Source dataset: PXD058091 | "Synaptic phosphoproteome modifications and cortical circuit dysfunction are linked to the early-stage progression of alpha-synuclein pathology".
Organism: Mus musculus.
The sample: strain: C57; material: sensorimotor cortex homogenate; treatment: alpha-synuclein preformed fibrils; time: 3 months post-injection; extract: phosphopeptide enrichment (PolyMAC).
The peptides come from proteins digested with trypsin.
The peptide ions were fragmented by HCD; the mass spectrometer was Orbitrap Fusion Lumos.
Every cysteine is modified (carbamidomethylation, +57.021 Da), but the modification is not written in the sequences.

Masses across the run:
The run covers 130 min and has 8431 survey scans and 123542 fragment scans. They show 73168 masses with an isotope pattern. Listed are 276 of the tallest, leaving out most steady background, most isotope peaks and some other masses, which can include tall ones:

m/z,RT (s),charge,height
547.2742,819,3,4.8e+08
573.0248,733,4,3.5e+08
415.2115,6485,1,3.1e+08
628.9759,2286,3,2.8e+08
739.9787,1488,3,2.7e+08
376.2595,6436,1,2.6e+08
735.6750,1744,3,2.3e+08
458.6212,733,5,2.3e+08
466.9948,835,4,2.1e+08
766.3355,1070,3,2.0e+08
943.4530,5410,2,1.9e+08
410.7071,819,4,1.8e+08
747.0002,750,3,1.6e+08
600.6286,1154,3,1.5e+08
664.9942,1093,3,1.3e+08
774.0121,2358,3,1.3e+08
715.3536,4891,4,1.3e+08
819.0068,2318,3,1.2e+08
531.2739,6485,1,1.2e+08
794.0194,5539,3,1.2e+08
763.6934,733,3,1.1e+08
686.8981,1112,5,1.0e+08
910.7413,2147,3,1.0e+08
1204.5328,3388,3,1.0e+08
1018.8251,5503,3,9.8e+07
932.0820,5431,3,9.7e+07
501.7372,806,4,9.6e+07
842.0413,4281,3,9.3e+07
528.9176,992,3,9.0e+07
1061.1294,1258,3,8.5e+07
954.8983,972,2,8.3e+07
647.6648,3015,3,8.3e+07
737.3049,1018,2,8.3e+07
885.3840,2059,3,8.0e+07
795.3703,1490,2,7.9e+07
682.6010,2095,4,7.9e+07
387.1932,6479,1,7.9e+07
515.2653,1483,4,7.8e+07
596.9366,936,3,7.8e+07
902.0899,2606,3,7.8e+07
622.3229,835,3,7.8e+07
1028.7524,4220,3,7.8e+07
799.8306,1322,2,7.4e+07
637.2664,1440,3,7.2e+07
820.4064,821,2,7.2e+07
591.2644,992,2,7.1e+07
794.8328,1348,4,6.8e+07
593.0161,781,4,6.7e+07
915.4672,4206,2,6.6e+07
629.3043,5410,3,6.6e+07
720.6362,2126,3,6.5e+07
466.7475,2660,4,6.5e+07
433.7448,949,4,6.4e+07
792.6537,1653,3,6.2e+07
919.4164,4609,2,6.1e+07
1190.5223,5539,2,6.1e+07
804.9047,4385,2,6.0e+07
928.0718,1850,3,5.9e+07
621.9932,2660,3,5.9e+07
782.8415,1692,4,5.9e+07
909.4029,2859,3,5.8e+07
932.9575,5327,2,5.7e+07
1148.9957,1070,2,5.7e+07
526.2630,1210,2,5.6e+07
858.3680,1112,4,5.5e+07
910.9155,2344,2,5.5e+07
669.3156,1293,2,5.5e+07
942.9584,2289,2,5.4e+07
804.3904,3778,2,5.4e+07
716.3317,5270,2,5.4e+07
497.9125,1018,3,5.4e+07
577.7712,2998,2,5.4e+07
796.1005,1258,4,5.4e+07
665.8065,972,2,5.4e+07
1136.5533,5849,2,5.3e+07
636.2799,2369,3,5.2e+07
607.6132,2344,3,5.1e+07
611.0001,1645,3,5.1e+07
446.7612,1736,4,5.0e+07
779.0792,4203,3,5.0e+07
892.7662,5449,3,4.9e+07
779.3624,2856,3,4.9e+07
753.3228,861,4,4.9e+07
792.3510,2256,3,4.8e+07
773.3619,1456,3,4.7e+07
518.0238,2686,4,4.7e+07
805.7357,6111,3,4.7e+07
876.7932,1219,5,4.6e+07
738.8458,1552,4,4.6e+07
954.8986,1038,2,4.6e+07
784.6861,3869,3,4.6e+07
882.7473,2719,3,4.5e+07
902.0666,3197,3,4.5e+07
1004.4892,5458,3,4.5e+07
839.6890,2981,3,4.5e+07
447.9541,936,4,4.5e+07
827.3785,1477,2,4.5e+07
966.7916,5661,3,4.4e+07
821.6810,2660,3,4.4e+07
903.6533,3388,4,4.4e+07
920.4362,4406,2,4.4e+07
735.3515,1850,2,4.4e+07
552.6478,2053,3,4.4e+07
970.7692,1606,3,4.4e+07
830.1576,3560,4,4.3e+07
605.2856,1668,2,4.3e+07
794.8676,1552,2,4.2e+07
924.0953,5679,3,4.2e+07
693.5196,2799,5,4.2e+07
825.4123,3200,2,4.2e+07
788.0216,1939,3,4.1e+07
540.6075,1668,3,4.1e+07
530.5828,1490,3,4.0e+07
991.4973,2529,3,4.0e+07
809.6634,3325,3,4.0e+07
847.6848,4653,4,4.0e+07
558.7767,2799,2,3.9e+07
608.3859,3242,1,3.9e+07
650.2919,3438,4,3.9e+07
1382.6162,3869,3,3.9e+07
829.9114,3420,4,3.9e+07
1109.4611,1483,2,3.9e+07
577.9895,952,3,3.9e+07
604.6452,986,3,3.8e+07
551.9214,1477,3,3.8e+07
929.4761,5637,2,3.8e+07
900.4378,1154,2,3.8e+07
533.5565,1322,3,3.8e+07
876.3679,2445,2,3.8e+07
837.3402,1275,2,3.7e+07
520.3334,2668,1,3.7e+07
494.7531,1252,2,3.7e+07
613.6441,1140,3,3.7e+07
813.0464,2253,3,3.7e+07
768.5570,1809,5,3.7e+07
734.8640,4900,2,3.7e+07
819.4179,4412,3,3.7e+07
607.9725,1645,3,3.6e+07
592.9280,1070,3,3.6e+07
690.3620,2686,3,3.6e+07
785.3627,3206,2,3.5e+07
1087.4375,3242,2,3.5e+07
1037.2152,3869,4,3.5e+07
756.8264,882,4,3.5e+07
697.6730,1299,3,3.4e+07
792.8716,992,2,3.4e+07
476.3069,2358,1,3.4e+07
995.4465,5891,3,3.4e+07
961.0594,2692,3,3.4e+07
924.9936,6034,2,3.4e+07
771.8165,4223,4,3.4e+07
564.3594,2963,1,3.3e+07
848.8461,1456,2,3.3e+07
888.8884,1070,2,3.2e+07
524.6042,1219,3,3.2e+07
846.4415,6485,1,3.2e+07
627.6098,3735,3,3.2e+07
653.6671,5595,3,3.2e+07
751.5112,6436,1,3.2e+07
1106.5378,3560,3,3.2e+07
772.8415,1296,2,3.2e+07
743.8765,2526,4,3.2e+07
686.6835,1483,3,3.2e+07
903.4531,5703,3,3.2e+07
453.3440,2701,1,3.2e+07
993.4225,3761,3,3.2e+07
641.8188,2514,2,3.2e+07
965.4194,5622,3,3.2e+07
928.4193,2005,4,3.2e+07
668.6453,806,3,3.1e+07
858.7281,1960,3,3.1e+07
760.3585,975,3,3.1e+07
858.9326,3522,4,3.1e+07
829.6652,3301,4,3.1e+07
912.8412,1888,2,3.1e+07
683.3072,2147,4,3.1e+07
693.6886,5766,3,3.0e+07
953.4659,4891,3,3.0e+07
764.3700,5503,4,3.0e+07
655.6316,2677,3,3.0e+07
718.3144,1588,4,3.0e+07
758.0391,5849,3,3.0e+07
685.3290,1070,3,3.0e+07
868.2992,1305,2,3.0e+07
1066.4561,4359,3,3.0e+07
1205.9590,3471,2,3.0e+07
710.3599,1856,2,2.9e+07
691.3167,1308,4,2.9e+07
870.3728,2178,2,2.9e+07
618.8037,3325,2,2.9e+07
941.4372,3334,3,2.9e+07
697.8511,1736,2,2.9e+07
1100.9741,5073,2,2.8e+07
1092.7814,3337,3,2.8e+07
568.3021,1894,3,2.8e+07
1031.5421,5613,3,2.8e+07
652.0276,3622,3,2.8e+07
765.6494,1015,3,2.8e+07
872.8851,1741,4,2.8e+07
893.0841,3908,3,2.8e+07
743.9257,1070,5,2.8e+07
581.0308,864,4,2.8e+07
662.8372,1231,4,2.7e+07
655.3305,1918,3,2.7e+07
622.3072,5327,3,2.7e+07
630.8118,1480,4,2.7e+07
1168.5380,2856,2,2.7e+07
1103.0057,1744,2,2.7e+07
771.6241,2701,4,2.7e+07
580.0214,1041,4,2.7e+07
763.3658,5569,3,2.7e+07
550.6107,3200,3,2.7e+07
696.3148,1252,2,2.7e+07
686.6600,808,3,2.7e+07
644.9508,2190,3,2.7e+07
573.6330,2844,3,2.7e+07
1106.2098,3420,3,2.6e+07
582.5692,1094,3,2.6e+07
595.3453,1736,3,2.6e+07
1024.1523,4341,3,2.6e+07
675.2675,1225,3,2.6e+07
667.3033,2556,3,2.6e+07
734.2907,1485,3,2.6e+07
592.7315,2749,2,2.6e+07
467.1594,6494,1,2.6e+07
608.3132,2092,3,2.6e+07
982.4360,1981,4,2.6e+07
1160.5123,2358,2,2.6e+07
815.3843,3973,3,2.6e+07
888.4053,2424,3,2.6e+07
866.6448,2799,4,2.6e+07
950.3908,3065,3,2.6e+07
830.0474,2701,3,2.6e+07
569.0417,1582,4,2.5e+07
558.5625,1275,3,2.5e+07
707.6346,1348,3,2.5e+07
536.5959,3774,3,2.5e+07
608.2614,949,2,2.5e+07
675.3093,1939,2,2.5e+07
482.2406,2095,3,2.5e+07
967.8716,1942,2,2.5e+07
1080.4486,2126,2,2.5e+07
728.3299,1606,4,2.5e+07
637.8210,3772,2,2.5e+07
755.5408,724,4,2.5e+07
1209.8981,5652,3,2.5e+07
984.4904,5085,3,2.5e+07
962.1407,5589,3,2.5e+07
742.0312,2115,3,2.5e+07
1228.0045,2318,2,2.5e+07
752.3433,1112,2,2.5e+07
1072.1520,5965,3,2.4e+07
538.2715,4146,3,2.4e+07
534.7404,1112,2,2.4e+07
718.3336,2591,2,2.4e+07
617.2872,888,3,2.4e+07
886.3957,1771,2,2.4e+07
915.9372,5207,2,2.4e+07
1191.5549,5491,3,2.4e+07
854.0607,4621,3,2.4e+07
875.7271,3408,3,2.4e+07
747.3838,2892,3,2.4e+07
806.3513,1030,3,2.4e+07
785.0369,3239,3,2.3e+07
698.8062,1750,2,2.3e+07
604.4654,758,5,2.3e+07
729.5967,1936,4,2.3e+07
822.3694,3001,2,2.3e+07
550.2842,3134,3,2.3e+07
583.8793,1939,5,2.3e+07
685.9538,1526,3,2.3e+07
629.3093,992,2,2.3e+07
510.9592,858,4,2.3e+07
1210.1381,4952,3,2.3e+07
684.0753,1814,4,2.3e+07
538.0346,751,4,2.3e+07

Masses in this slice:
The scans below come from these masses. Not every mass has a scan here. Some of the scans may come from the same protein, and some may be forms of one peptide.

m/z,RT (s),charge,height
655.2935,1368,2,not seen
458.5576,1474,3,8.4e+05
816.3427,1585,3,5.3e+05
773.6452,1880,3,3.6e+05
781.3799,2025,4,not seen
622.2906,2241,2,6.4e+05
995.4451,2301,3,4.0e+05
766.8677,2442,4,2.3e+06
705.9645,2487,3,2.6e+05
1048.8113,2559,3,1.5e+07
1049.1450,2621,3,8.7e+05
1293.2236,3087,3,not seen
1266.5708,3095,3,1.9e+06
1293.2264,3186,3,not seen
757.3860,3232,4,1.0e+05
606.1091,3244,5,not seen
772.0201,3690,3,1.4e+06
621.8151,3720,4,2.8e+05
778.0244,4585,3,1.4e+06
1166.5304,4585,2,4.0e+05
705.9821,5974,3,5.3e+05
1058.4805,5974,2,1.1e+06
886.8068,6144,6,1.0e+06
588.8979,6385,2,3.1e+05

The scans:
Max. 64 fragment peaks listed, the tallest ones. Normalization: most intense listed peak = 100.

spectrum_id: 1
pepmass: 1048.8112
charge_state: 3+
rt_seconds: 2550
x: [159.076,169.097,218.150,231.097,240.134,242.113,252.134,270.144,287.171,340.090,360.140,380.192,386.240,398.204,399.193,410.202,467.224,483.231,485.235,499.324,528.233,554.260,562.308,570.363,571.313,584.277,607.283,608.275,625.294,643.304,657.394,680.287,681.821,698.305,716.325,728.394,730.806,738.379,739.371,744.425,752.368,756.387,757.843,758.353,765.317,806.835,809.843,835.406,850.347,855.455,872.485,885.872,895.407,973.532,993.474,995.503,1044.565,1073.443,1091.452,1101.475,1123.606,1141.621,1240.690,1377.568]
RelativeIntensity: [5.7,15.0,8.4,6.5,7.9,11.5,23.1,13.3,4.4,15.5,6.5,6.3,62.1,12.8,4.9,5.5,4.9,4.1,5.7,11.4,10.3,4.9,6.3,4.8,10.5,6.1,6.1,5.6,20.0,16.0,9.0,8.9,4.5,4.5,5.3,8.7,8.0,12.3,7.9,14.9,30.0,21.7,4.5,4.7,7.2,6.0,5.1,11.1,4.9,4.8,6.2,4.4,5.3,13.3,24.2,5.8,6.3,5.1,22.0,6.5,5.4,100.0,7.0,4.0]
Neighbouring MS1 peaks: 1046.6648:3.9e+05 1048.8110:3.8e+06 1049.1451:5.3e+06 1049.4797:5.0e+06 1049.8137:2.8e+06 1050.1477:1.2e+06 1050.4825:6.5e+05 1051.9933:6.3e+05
Explained peaks:
* 218.150 = y2 +AK
* 386.240 = y4 +PA
* 499.324 = y5 +L
* 570.363 = y6 +A
* 657.394 = y7 +S
* 744.425 = y8 +S
* 872.485 = y9 +Q
* 973.532 = y10 +T
* 1044.565 = y11 +A
* 1141.621 = y12 +P
* 571.313 = y12++
* 1240.690 = y13 +V
* 159.076 = b2 +SA
* 340.090 = b3 +T[+79.9663]
* 855.455 = y9-NH3
* 1123.606 = y12-H2O
* 562.308 = y12-H2O++
* 242.113 = b3-H3PO4
* 410.202 = b5-H3PO4
* 1091.452 = b11-H3PO4
* 809.843 = b16-H3PO4++
* 169.097 = PA internal
* 231.097 = TE internal
* 240.134 = PAA internal
* 252.134 = PAT-H2O internal
* 270.144 = PAT internal
* 360.140 = TEE internal
* 398.204 = PATQ internal
* 485.235 = PATQS internal
* 528.233 = PATEE internal
Possible identities:
1) SAT[+79.9663]PATDGRAT[+79.9663]PATEESTVPATQSSALPAAK: favoured, 70%
2) SAT[+79.9663]PAT[+79.9663]DGRATPATEESTVPATQSSALPAAK: outside chance, 10%
3) S[+79.9663]ATPATDGRAT[+79.9663]PATEESTVPATQSSALPAAK: outside chance, 5%
The doubt is over which residue is modified.

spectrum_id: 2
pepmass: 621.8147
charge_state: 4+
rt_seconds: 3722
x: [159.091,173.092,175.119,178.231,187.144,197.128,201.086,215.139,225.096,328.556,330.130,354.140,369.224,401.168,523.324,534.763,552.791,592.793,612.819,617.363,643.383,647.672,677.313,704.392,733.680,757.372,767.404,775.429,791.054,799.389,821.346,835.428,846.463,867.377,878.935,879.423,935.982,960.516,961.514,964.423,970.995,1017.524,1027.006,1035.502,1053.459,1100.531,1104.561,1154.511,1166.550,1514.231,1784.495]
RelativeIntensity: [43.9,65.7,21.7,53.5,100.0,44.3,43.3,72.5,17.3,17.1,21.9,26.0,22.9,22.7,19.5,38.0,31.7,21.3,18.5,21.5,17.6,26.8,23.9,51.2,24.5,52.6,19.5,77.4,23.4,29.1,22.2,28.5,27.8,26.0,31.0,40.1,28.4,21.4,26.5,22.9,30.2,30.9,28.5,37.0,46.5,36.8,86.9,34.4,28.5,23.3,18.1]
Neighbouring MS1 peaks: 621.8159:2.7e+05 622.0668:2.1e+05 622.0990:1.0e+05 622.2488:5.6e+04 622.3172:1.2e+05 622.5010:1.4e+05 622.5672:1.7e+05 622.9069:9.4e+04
Explained peaks:
* 617.363 = y5
* 704.392 = y6 +S
* 775.429 = y7 +A
* 846.463 = y8 +A
* 960.516 = y9 +N
* 1017.524 = y10 +G
* 1104.561 = y11 +S
* 552.791 = y11++
* 835.428 = y15++
* 878.935 = y16++ +S
* 970.995 = y18++ +AI
* 647.672 = y18+++
* 1035.502 = y19++ +E
* 733.680 = y20+++ +E
* 757.372 = y21+++ +A
* 791.054 = y22+++ +T
* 215.139 = b2 +IT
* 1027.006 = y19-NH3++
* 197.128 = b2-H2O
* 187.144 = a2
* 173.092 = TA internal
* 201.086 = AE internal
* 225.096 = SH internal
* 330.130 = AEE internal
* 354.140 = SHE internal
* 401.168 = AEEA internal
* 159.091 = immonium W
Possible identities:
1) ITAEEAISHEWISGNAASDKNIK: secure, 99%

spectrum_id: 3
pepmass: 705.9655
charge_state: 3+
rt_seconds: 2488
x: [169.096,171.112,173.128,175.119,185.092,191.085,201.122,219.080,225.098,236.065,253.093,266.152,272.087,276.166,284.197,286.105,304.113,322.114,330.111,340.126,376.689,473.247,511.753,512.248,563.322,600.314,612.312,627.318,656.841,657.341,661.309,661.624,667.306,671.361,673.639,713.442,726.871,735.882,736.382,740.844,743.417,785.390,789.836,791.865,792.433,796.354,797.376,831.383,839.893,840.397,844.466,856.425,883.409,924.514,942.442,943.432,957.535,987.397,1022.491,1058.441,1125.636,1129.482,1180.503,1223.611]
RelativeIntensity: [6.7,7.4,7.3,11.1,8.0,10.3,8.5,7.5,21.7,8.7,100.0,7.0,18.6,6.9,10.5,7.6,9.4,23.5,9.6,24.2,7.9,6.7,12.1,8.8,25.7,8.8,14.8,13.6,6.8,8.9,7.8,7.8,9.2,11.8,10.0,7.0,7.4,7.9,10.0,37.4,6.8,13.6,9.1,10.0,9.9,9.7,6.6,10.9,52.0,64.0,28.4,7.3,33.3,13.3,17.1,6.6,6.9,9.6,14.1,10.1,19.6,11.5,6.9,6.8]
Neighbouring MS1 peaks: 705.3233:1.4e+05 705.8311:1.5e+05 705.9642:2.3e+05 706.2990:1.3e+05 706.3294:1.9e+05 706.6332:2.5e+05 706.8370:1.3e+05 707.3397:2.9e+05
Explained peaks:
* 175.119 = y1 +R
* 376.689 = y5++
* 789.836 = y12++
* 253.093 = b2 +DH
* 340.126 = b3 +S
* 740.844 = y12-H3PO4++
* 839.893 = y14-H3PO4++
* 883.409 = y15-H3PO4++
* 322.114 = b3-H2O
* 225.098 = a2
* 1058.441 = precursor++
* 840.397 = y14-H3PO4++ isotope
Possible identities:
1) DHSPTPSVFNS[+79.9663]DEERYR: uncertain, 50%
2) DHSPTPS[+79.9663]VFNSDEERYR: outside chance, 35%
The doubt is over which residue is modified.

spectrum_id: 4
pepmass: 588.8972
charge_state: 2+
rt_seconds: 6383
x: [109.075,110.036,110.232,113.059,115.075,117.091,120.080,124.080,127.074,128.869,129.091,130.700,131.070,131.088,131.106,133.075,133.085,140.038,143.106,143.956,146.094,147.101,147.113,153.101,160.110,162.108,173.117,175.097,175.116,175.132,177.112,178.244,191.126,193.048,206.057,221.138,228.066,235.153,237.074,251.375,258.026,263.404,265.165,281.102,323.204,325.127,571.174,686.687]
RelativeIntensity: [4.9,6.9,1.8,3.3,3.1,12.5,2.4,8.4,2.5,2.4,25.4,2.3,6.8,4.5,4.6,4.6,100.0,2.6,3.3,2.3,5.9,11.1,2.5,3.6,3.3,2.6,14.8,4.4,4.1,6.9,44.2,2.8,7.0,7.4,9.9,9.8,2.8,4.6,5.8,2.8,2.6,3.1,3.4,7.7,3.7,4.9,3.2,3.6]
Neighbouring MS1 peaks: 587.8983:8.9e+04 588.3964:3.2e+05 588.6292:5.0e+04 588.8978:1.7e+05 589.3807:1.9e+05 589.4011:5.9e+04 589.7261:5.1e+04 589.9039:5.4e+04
Explained peaks: none made
Possible identities: no peptide assigned

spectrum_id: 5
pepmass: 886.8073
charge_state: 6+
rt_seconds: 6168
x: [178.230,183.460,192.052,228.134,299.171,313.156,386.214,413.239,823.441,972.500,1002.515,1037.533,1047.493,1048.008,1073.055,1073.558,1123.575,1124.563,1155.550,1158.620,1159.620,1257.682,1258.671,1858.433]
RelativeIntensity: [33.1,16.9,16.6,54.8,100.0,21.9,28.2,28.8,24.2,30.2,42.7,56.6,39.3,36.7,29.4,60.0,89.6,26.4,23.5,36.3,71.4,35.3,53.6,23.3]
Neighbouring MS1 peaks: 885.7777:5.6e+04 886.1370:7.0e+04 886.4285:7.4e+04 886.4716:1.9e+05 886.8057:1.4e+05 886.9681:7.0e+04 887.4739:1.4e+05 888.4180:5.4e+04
Explained peaks: none made
Possible identities: unidentified

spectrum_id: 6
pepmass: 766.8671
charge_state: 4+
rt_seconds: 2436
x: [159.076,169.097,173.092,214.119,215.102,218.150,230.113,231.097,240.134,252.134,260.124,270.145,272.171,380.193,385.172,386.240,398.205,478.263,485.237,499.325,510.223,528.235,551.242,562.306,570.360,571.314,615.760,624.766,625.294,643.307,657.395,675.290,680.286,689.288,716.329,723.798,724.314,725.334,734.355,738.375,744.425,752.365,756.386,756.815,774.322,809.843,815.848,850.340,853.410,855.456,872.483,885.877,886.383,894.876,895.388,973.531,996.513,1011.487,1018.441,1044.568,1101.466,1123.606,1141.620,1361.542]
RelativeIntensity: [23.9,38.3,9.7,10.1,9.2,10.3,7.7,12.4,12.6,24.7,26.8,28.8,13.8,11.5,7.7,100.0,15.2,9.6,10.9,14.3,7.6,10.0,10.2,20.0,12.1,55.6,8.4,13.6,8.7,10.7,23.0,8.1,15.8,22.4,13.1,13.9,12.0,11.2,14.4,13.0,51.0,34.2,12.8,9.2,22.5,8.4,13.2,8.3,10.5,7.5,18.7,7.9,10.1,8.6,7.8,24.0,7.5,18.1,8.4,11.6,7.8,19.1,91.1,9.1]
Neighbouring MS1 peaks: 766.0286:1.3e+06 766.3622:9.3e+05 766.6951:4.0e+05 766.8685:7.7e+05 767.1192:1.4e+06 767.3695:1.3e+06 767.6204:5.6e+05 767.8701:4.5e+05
Explained peaks:
* 218.150 = y2 +AK
* 386.240 = y4 +PA
* 499.325 = y5 +L
* 570.360 = y6 +A
* 657.395 = y7 +S
* 744.425 = y8 +S
* 872.483 = y9 +Q
* 973.531 = y10 +T
* 1044.568 = y11 +A
* 1141.620 = y12 +P
* 571.314 = y12++
* 159.076 = b2 +SA
* 260.124 = b3 +T
* 855.456 = y9-NH3
* 478.263 = y10-H2O++
* 1123.606 = y12-H2O
* 562.306 = y12-H2O++
* 1011.487 = b11-H3PO4
* 809.843 = b16-H2O++
* 169.097 = PA internal
* 173.092 = AT internal
* 230.113 = TQ internal
* 231.097 = TE internal
* 240.134 = PAA internal
* 252.134 = ATP-H2O internal
* 270.145 = ATP internal
* 385.172 = PATD internal
* 398.205 = PATQ internal
* 485.237 = PATQS internal
Possible identities:
1) SATPATDGRAT[+79.9663]PATEESTVPATQSSALPAAK: uncertain, 60%
2) SATPAT[+79.9663]DGRATPATEESTVPATQSSALPAAK: outside chance, 15%
The doubt is over which residue is modified.

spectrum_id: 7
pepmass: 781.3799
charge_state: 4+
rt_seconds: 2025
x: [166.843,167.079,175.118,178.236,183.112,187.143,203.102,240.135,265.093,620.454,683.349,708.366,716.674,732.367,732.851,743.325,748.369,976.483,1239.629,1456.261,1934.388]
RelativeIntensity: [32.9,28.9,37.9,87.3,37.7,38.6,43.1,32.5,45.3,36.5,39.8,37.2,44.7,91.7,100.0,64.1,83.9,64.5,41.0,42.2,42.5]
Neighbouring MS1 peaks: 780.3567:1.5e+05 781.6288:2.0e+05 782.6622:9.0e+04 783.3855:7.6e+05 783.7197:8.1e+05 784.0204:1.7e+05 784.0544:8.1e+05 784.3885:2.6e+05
Explained peaks: none made
Possible identities: unidentified

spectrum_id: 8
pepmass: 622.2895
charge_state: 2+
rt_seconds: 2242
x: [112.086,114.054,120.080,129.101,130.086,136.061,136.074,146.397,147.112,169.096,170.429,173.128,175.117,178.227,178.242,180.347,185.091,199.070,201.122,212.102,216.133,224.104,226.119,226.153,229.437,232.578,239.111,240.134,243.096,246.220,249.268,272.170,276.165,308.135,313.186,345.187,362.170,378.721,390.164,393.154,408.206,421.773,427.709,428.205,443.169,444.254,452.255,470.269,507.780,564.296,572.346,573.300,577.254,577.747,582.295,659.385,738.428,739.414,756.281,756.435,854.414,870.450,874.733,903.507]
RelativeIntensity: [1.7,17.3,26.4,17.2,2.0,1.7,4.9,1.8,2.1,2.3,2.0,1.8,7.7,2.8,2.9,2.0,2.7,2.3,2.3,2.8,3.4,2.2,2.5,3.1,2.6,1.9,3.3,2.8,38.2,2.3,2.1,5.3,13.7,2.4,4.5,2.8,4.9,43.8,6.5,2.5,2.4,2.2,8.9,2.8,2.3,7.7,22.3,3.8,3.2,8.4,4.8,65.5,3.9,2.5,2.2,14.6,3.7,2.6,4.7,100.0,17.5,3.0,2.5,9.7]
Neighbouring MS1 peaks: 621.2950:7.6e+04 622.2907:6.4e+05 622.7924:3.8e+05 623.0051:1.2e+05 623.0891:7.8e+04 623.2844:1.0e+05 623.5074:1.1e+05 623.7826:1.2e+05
Explained peaks:
* 175.117 = y1 +R
* 276.165 = y2 +T
* 443.169 = y3 +S[+79.9663]
* 854.414 = y7
* 427.709 = y7++
* 114.054 = b1 +[+42.0106]-A
* 243.096 = b2 +E
* 390.164 = b3 +F
* 345.187 = y3-H3PO4
* 444.254 = y4-H3PO4
* 572.346 = y5-H3PO4
* 659.385 = y6-H3PO4
* 756.435 = y7-H3PO4
* 378.721 = y7-H3PO4++
* 903.507 = y8-H3PO4
* 452.255 = y8-H3PO4++
* 362.170 = a3
* 573.300 = precursor-H3PO4++
* 185.091 = PS internal
* 216.133 = SK internal
* 313.186 = PSK internal
* 112.086 = immonium R-NH3
* 120.080 = immonium F
Possible identities:
1) [+42.0106]-AEFPSKVS[+79.9663]TR: secure, 98%

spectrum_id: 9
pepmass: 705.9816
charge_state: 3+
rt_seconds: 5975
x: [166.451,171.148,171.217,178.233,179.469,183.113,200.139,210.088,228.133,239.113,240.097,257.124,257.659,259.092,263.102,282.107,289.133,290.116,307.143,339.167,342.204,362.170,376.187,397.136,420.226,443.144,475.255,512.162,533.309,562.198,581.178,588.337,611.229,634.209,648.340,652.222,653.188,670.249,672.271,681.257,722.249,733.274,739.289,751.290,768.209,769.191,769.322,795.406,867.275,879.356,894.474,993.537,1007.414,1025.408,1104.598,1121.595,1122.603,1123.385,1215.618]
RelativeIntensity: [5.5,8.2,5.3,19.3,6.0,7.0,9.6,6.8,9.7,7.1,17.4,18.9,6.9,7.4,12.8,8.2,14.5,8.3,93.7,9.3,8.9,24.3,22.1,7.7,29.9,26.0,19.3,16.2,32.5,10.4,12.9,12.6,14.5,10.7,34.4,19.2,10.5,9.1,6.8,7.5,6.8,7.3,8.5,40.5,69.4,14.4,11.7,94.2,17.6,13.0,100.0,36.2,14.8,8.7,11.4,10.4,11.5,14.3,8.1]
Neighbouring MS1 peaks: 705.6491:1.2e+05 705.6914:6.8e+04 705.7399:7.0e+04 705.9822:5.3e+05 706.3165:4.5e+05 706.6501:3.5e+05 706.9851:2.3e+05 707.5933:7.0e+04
Explained peaks:
* 307.143 = y2 +CK
* 420.226 = y3 +I
* 533.309 = y4 +L
* 648.340 = y5 +D
* 795.406 = y6 +F
* 894.474 = y7 +V
* 993.537 = y8 +V
* 1121.595 = y9 +Q
* 653.188 = b6
* 768.209 = b7 +D
* 867.275 = b8 +V
* 1123.385 = b10 +QQ
* 289.133 = y2-H2O
* 290.116 = y2-NH3
* 1025.408 = b10-H3PO4
* 200.139 = VQ-CO internal
* 228.133 = VQ internal
* 257.124 = QQ internal
* 263.102 = FD internal
* 342.204 = DLI internal
* 362.170 = VFD internal
* 376.187 = FDL internal
* 475.255 = VFDL internal
* 1122.603 = y9 isotope
Possible identities:
1) ASS[+79.9663]PDDDVQQVVFDLICK: favoured, 75%
2) AS[+79.9663]SPDDDVQQVVFDLICK: outside chance, 20%
The doubt is over which residue is modified.

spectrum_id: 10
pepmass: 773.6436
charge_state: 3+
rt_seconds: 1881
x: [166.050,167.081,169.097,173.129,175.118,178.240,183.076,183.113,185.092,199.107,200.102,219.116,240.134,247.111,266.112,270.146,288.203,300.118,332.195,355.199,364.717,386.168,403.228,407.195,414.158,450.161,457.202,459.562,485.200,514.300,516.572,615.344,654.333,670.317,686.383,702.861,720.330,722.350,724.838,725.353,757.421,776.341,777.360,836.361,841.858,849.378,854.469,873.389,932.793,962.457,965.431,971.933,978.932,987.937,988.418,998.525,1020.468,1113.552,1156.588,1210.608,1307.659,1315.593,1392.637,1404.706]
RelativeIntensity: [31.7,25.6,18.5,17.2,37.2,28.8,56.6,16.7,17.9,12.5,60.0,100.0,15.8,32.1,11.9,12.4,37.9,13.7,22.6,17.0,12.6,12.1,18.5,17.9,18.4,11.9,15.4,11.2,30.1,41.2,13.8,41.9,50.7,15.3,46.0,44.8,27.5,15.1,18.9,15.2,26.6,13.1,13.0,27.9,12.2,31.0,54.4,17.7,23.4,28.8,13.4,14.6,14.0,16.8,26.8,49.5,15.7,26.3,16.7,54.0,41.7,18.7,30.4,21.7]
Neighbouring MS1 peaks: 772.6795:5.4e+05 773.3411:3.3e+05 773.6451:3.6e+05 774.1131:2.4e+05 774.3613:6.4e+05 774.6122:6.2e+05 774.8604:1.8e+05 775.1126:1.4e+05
Explained peaks:
* 332.195 = y3 +GQK
* 403.228 = y4 +A
* 720.330 = y7 +GME
* 849.378 = y8 +E
* 962.457 = y9 +L
* 1315.593 = y12 +SEH
* 247.111 = b2 +M[+15.9949]V
* 836.361 = y16-H3PO4++
* 183.113 = b2-CH4SO
* 270.146 = b3-CH4SO
* 219.116 = a2
Possible identities:
1) M[+15.9949]VSSEGS[+79.9663]TESEHLEGMEAGQK: uncertain, 45%
2) M[+15.9949]VSSEGST[+79.9663]ESEHLEGMEAGQK: outside chance, 20%
3) M[+15.9949]VSS[+79.9663]EGSTESEHLEGMEAGQK: outside chance, 10%
4) M[+15.9949]VS[+79.9663]SEGSTESEHLEGMEAGQK: outside chance, 5%
The doubt is over which residue is modified.

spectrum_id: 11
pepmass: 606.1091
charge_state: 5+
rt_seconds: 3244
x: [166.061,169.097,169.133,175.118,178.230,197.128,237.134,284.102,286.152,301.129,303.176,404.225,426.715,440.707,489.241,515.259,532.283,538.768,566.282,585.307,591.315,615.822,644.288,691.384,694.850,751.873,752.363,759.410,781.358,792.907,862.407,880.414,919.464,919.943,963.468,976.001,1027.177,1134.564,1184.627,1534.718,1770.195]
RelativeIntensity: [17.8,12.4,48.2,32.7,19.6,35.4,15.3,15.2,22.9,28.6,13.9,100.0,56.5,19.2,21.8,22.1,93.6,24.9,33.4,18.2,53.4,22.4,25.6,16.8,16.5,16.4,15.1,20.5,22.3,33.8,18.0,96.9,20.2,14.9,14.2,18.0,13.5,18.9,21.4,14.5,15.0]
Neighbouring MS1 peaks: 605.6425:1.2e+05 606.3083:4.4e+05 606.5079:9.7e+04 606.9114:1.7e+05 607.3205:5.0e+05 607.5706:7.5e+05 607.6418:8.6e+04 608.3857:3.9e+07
Explained peaks:
* 175.118 = y1 +R
* 303.176 = y2 +Q
* 404.225 = y3 +T
* 532.283 = y4 +Q
* 759.410 = y6 +NL
* 1184.627 = y11
* 919.464 = y16++
* 976.001 = y17++ +I
* 237.134 = b2 +VH
* 781.358 = b7
* 880.414 = b8 +V
* 440.707 = b8++
* 489.241 = b9++ +P
* 538.768 = b10++ +V
* 1134.564 = b21++
* 286.152 = y2-NH3
* 515.259 = y4-NH3
* 862.407 = b8-H2O
* 169.097 = PA internal
* 169.133 = VP-CO internal
* 197.128 = VP internal
Possible identities:
1) VHKEDDGVPVICQVEHPAVTGNLQTQR: probable, 90%

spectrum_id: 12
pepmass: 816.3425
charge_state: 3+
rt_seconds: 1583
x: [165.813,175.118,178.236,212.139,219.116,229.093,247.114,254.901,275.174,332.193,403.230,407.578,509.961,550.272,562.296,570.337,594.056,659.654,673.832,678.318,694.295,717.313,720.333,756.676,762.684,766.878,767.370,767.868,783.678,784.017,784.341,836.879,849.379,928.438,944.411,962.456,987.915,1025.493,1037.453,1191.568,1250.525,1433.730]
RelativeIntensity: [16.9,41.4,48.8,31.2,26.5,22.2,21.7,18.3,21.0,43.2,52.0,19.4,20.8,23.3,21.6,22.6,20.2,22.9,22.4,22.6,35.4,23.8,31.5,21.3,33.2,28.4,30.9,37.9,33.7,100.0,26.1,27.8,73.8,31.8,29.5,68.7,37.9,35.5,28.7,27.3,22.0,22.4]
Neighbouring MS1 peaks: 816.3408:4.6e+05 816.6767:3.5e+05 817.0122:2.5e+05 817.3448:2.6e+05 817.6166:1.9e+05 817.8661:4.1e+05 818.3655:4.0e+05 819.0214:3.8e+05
Explained peaks:
* 275.174 = y2 +QK
* 332.193 = y3 +G
* 403.230 = y4 +A
* 720.333 = y7 +GME
* 849.379 = y8 +E
* 962.456 = y9 +L
* 550.272 = y10++ +H
* 678.318 = b6
* 944.411 = y18-H3PO4++
* 987.915 = y19-H3PO4++
* 1037.453 = y20-H3PO4++
* 212.139 = b2-CH4SO
* 717.313 = b7-H2O
* 1250.525 = b12-H3PO4
* 694.295 = b13-H3PO4++
* 783.678 = precursor-H3PO4+++
Possible identities:
1) KM[+15.9949]VSSEGSTES[+79.9663]EHLEGMEAGQK: uncertain, 45%
2) KM[+15.9949]VSSEGS[+79.9663]TESEHLEGMEAGQK: outside chance, 25%
3) KM[+15.9949]VSSEGST[+79.9663]ESEHLEGMEAGQK: outside chance, 20%
4) KM[+15.9949]VSS[+79.9663]EGSTESEHLEGMEAGQK: outside chance, 10%
The doubt is over which residue is modified.

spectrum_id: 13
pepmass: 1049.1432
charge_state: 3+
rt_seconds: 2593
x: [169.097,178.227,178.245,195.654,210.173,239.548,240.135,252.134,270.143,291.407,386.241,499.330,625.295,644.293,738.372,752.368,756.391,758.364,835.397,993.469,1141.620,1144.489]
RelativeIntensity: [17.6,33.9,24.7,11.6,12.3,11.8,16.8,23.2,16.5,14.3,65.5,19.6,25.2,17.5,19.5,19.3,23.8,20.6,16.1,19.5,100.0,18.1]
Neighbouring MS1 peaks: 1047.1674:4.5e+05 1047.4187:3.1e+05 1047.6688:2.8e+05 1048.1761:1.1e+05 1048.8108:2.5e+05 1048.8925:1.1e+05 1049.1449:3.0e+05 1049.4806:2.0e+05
Explained peaks:
* 386.241 = y4
* 499.330 = y5 +L
* 1141.620 = y12
* 240.135 = PAA internal
* 252.134 = PAT-H2O internal
* 270.143 = PAT internal
Possible identities:
1) SAT[+79.9663]PATDGRAT[+79.9663]PATEESTVPATQSSALPAAK as its M+1 isotope: outside chance, 15%
2) SAT[+79.9663]PATDGRATPATEES[+79.9663]TVPATQSSALPAAK as its M+1 isotope: outside chance, 5%
3) SATPATDGRAT[+79.9663]PATEES[+79.9663]TVPATQSSALPAAK as its M+1 isotope: outside chance, 5%
4) S[+79.9663]ATPATDGRAT[+79.9663]PATEESTVPATQSSALPAAK as its M+1 isotope: outside chance, 5%
The doubt is over which residue is modified.

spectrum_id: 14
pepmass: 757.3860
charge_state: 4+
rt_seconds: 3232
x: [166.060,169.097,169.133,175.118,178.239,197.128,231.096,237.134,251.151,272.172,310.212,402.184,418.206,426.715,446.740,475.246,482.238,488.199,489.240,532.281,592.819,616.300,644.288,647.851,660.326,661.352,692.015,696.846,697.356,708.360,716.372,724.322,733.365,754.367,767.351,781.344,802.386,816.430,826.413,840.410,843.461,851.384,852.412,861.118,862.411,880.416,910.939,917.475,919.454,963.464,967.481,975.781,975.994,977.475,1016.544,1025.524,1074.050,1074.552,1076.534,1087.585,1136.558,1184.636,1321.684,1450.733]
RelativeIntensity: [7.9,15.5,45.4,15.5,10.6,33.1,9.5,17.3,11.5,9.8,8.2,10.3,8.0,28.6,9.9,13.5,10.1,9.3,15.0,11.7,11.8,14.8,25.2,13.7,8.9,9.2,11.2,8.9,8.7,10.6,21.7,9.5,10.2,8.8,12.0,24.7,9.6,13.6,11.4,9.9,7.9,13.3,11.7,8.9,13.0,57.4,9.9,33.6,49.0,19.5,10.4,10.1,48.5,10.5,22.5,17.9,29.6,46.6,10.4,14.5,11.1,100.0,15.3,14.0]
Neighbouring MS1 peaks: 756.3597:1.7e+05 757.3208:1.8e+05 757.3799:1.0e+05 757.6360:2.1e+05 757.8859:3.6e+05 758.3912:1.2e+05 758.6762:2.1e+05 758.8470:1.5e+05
The same neutral mass as scan 11, at another charge and at about the same time. Shared peaks include scan 11's b7, b8, b9++, y1, y4, y11, y16++ and y17++.
Explained peaks:
* 175.118 = y1 +R
* 532.281 = y4 +QTQ
* 816.430 = y7 +GNL
* 917.475 = y8 +T
* 1016.544 = y9 +V
* 1087.585 = y10 +A
* 1184.636 = y11 +P
* 592.819 = y11++
* 1321.684 = y12 +H
* 661.352 = y12++
* 1450.733 = y13 +E
* 919.454 = y16++ +CQV
* 975.994 = y17++ +I
* 1025.524 = y18++ +V
* 1074.050 = y19++ +P
* 716.372 = y19+++
* 237.134 = b2 +VH
* 724.322 = b6
* 781.344 = b7 +G
* 880.416 = b8 +V
* 977.475 = b9 +P
* 489.240 = b9++
* 1076.534 = b10 +V
* 910.939 = y16-NH3++
* 967.481 = y17-NH3++
* 862.411 = b8-H2O
* 852.412 = a8
* 169.097 = PA internal
* 169.133 = VP-CO internal
* 197.128 = VP internal
* 310.212 = PVI internal
* 488.199 = KEDD internal
* 1074.552 = y19++ isotope
Possible identities:
1) VHKEDDGVPVICQVEHPAVTGNLQTQR: secure, 99%

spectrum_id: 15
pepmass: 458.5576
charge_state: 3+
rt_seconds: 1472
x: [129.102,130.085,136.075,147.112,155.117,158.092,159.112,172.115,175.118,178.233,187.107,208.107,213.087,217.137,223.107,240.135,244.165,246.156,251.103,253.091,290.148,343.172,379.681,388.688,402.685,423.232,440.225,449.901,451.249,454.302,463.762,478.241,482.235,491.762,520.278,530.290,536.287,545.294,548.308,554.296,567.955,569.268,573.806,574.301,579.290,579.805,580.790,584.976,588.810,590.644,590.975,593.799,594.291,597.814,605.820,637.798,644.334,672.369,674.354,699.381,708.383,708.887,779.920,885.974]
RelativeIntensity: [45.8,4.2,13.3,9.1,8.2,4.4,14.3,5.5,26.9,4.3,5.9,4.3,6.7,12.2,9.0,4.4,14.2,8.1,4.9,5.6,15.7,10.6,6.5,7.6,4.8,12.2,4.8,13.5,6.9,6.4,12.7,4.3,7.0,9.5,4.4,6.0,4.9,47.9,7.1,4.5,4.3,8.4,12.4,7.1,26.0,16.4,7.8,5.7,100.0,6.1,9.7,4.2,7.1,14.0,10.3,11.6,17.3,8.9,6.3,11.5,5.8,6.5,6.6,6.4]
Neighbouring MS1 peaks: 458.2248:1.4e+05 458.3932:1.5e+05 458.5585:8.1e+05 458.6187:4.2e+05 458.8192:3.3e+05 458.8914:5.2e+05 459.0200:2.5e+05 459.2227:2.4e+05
Explained peaks:
* 175.118 = y1 +R
* 594.291 = y10++
* 637.798 = y11++ +S
* 187.107 = b2 +VS
* 674.354 = b6
* 158.092 = y1-NH3
* 699.381 = y7-H3PO4
* 463.762 = y9-H3PO4++
* 545.294 = y10-H3PO4++
* 588.810 = y11-H3PO4++
* 159.112 = a2
* 478.241 = SYAR internal
* 136.075 = immonium Y
Possible identities:
1) VSYARPSS[+79.9663]ASIR: uncertain, 45%
2) VSYARPSSAS[+79.9663]IR: outside chance, 30%
3) VSYARPS[+79.9663]SASIR: outside chance, 20%
The doubt is over which residue is modified.

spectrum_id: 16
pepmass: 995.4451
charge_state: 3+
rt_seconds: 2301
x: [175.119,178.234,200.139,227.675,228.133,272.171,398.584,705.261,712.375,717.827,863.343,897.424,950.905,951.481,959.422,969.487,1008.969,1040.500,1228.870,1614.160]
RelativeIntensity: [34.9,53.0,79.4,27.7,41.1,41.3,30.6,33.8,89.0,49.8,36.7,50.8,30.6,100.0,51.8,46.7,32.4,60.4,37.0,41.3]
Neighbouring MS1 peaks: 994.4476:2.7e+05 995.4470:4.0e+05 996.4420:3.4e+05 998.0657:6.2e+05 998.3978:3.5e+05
Explained peaks:
* 175.119 = y1 +R
* 272.171 = y2 +P
* 712.375 = y6
* 1040.500 = y9 +AQE
* 717.827 = y12++ +PCH
* 228.133 = b2 +QV
* 969.487 = b9
* 959.422 = y17-H3PO4++
* 1008.969 = y18-H3PO4++
* 951.481 = b9-H2O
* 200.139 = a2
Possible identities:
1) QVLEGQSQVVEDAS[+79.9663]PCHAQEPQSQPR: probable, 90%

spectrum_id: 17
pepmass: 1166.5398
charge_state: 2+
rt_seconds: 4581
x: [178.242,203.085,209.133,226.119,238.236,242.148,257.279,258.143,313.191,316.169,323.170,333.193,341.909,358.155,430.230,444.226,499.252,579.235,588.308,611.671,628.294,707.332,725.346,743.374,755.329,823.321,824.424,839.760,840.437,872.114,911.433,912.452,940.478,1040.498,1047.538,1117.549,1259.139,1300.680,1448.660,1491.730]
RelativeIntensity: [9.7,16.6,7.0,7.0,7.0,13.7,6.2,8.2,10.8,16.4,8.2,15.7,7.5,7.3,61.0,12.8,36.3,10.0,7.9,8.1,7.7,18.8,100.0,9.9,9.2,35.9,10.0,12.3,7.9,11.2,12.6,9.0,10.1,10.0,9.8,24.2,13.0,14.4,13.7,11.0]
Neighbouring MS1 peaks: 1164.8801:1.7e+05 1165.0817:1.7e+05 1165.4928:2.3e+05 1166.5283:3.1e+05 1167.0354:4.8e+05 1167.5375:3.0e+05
Explained peaks:
* 430.230 = y4
* 823.321 = y7 +PES[+79.9663]
* 203.085 = b2 +MA
* 316.169 = b3 +I
* 444.226 = b4 +Q
* 1047.538 = b9
* 258.143 = y2-H2O
* 499.252 = y5-H3PO4
* 628.294 = y6-H3PO4
* 725.346 = y7-H3PO4
* 824.424 = y8-H3PO4
* 1040.498 = y10-H3PO4
* 1448.660 = y13-H3PO4
* 1491.730 = b13-H2O
* 1117.549 = precursor-H3PO4++
* 242.148 = IQ internal
Possible identities:
1) MAIQVDKFNFESVPES[+79.9663]PGEK: probable, 90%

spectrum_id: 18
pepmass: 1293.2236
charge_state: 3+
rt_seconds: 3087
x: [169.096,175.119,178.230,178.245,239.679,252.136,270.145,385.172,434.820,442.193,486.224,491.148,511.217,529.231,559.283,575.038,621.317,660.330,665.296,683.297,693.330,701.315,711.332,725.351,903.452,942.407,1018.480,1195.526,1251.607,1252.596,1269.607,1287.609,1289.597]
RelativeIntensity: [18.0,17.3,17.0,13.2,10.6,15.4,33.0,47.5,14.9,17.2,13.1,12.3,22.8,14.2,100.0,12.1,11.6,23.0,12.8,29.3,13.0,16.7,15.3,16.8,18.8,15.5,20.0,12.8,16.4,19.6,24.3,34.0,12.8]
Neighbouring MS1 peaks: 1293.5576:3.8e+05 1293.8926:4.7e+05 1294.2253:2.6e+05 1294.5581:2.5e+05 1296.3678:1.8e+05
Explained peaks: none made
Possible identities: unassigned

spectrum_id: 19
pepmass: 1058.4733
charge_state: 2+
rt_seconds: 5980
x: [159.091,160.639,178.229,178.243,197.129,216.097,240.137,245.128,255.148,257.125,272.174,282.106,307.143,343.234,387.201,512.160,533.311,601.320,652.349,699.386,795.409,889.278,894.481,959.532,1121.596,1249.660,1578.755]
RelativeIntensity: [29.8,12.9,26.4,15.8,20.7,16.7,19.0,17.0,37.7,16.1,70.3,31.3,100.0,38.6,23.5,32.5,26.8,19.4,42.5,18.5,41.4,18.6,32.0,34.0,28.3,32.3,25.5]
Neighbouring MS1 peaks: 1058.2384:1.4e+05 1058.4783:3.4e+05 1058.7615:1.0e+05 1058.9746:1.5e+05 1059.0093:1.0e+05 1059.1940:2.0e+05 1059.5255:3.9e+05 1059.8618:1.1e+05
Explained peaks:
* 307.143 = y2 +CK
* 533.311 = y4 +LI
* 795.409 = y6 +FD
* 894.481 = y7 +V
* 1121.596 = y9 +QV
* 1249.660 = y10 +Q
* 1578.755 = y13 +DDV
Possible identities:
1) ASS[+79.9663]PDDDVQQVVFDLICK: favoured, 75%
2) AS[+79.9663]SPDDDVQQVVFDLICK: outside chance, 15%
The doubt is over which residue is modified.

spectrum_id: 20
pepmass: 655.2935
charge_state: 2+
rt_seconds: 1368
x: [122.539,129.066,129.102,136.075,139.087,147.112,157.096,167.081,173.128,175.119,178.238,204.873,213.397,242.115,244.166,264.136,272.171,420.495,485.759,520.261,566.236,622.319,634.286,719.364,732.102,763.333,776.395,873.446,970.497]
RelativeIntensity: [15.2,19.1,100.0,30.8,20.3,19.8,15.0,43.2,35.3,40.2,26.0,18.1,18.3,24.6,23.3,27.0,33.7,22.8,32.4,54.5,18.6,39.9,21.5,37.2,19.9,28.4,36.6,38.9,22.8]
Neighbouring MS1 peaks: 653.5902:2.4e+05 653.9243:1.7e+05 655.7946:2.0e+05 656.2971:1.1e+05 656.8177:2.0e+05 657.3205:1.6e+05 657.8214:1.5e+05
Explained peaks:
* 147.112 = y1 +K
* 622.319 = y5
* 719.364 = y6 +P
* 776.395 = y7 +G
* 873.446 = y8 +P
* 970.497 = y9 +P
* 485.759 = y9++
* 129.102 = y1-H2O
* 520.261 = y10-H3PO4++
* 242.115 = b3-H3PO4
* 136.075 = immonium Y
Possible identities:
1) TAS[+79.9663]PPGPPQYSK: probable, 95%

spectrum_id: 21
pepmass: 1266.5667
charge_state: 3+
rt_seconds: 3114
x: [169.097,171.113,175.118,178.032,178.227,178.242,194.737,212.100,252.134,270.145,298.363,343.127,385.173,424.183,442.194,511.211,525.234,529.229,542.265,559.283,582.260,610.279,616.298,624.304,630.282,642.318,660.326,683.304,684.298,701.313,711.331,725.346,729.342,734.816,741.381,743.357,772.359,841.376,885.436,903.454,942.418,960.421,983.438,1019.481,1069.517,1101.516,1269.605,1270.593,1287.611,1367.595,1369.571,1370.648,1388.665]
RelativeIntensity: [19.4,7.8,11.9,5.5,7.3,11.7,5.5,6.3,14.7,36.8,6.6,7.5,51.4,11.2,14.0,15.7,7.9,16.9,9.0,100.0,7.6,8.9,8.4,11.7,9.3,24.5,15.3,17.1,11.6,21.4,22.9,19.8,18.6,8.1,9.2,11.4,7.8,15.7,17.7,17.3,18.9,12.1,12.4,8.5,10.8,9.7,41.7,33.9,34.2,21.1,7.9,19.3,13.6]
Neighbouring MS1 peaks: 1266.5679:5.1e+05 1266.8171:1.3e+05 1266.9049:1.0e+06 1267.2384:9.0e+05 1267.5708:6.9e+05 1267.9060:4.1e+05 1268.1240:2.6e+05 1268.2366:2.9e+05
Explained peaks:
* 175.118 = y1 +R
* 559.283 = y5
* 660.326 = y6 +T
* 903.454 = y9 +GSV
* 1367.595 = y13
* 684.298 = y13++
* 734.816 = y14++ +T
* 701.313 = b8
* 960.421 = b11 +SAT
* 542.265 = y5-NH3
* 642.318 = y6-H2O
* 741.381 = y7-H2O
* 885.436 = y9-H2O
* 1101.516 = y11-H3PO4
* 1269.605 = y13-H3PO4
* 1370.648 = y14-H3PO4
* 683.304 = b8-H2O
* 841.376 = b10-H2O
* 942.418 = b11-H2O
* 169.097 = PA internal
* 252.134 = ATP-H2O internal
* 270.145 = ATP internal
* 385.173 = PATD internal
* 442.194 = PATDG internal
Possible identities:
1) SATPATDGSATPATDGSVTPATDGSITPAT[+79.9663]DGSVTPATDR: outside chance, 20%
2) SATPATDGSATPATDGSVTPATDGSITPATDGSVT[+79.9663]PATDR: outside chance, 20%
3) SATPATDGSATPATDGSVTPATDGSITPATDGS[+79.9663]VTPATDR: outside chance, 15%
The doubt is over which residue is modified.

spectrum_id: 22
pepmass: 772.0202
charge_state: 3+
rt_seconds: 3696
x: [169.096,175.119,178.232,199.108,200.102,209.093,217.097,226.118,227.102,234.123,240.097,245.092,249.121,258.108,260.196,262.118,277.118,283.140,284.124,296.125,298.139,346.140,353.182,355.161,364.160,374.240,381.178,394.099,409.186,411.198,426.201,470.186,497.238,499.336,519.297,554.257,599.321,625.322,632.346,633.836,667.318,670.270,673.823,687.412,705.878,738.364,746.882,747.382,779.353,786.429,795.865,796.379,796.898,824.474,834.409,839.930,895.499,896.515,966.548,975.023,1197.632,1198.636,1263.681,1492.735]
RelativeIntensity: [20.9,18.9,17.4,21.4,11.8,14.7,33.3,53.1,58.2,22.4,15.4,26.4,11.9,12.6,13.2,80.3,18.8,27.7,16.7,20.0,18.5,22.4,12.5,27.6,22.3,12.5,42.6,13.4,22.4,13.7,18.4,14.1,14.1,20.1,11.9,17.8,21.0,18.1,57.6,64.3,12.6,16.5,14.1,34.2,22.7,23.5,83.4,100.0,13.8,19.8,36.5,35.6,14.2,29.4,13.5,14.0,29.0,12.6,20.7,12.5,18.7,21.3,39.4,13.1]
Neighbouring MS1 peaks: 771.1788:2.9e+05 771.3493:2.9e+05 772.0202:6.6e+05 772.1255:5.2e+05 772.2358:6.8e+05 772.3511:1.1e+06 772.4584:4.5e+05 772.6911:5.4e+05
Explained peaks:
* 260.196 = y2 +LK
* 374.240 = y3 +N
* 786.429 = y7
* 1197.632 = y11
* 599.321 = y11++
* 795.865 = y14++ +PES[+79.9663]
* 262.118 = b2 +FN
* 409.186 = b3 +F
* 633.836 = y12-H3PO4++
* 1492.735 = y14-H3PO4
* 746.882 = y14-H3PO4++
* 839.930 = y16-H3PO4++
* 245.092 = b2-NH3
* 234.123 = a2
* 284.124 = PGE internal
* 394.099 = PES[+79.9663] internal
* 747.382 = y14-H3PO4++ isotope
* 1198.636 = y11 isotope
Possible identities:
1) FNFESVPES[+79.9663]PGEKGHFANLK: probable, 90%

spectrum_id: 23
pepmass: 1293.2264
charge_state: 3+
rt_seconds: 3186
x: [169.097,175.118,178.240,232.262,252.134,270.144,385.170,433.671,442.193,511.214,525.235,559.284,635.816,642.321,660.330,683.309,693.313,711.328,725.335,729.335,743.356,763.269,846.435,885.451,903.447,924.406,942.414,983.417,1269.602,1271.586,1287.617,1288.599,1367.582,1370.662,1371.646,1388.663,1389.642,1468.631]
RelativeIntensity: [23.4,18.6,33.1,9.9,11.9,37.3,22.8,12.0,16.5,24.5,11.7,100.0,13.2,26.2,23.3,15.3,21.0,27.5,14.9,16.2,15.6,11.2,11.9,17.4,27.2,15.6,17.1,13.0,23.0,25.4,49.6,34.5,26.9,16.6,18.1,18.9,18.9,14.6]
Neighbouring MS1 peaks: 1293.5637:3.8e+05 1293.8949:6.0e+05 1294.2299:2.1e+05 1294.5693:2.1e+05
Explained peaks: none made
Possible identities: no reliable match

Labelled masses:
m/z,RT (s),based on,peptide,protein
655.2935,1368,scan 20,TAS[+79.9663]PPGPPQYSK,Atn1
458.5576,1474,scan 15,VSYARPSS[+79.9663]ASIR (site uncertain),Elavl4 (or a close relative)
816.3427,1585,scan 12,KM[+15.9949]VSSEGSTES[+79.9663]EHLEGMEAGQK (site uncertain),Ppfia2
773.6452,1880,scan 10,M[+15.9949]VSSEGS[+79.9663]TESEHLEGMEAGQK (site uncertain),Ppfia2
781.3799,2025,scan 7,not assigned,-
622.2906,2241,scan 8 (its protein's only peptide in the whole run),[+42.0106]-AEFPSKVS[+79.9663]TR,Pllp (rests on one peptide)
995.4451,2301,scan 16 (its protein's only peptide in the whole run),QVLEGQSQVVEDAS[+79.9663]PCHAQEPQSQPR,Accs (rests on one peptide)
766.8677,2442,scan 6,SATPATDGRAT[+79.9663]PATEESTVPATQSSALPAAK (uncertain),"Camkv, if the peptide is right"
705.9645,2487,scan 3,DHSPTPSVFNS[+79.9663]DEERYR (site uncertain),Fip1l1
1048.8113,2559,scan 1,SAT[+79.9663]PATDGRAT[+79.9663]PATEESTVPATQSSALPAAK (site uncertain),Camkv
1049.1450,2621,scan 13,SAT[+79.9663]PATDGRAT[+79.9663]PATEESTVPATQSSALPAAK as its M+1 isotope (only a guess),"Camkv, if the peptide is right"
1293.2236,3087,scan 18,not assigned,-
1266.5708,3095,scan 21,SATPATDGSATPATDGSVTPATDGSITPAT[+79.9663]DGSVTPATDR (only a guess),"Camkv, if the peptide is right"
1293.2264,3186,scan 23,not assigned,-
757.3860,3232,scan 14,VHKEDDGVPVICQVEHPAVTGNLQTQR,Cadm1
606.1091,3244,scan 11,VHKEDDGVPVICQVEHPAVTGNLQTQR,Cadm1
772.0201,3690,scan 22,FNFESVPES[+79.9663]PGEKGHFANLK,Trappc9
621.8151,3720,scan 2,ITAEEAISHEWISGNAASDKNIK,Camkv
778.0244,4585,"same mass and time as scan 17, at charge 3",MAIQVDKFNFESVPES[+79.9663]PGEK,Trappc9
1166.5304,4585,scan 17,MAIQVDKFNFESVPES[+79.9663]PGEK,Trappc9
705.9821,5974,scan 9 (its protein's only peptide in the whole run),ASS[+79.9663]PDDDVQQVVFDLICK (site uncertain),Dop1a (rests on one peptide)
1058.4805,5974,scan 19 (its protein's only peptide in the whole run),ASS[+79.9663]PDDDVQQVVFDLICK (site uncertain),Dop1a (rests on one peptide)
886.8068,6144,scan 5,not assigned,-
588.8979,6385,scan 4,not assigned,-

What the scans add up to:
- Scans 1 and 2: 2 peptides of CaM kinase-like vesicle-associated protein (Camkv, Q3UHL1). These scans cover residues 275-297 and 436-466 of its 512 residues. Scans 6, 13 and 21 may belong here too.
- Scans 10 and 12: 2 peptides of Liprin-alpha-2 (Ppfia2, Q8BSS9). These scans cover residues 229-250 of its 1257 residues.
- Scans 17 and 22: 2 peptides of Trafficking protein particle complex subunit 9 (Trappc9, Q3U0M1). These scans cover residues 938-964 of its 1148 residues.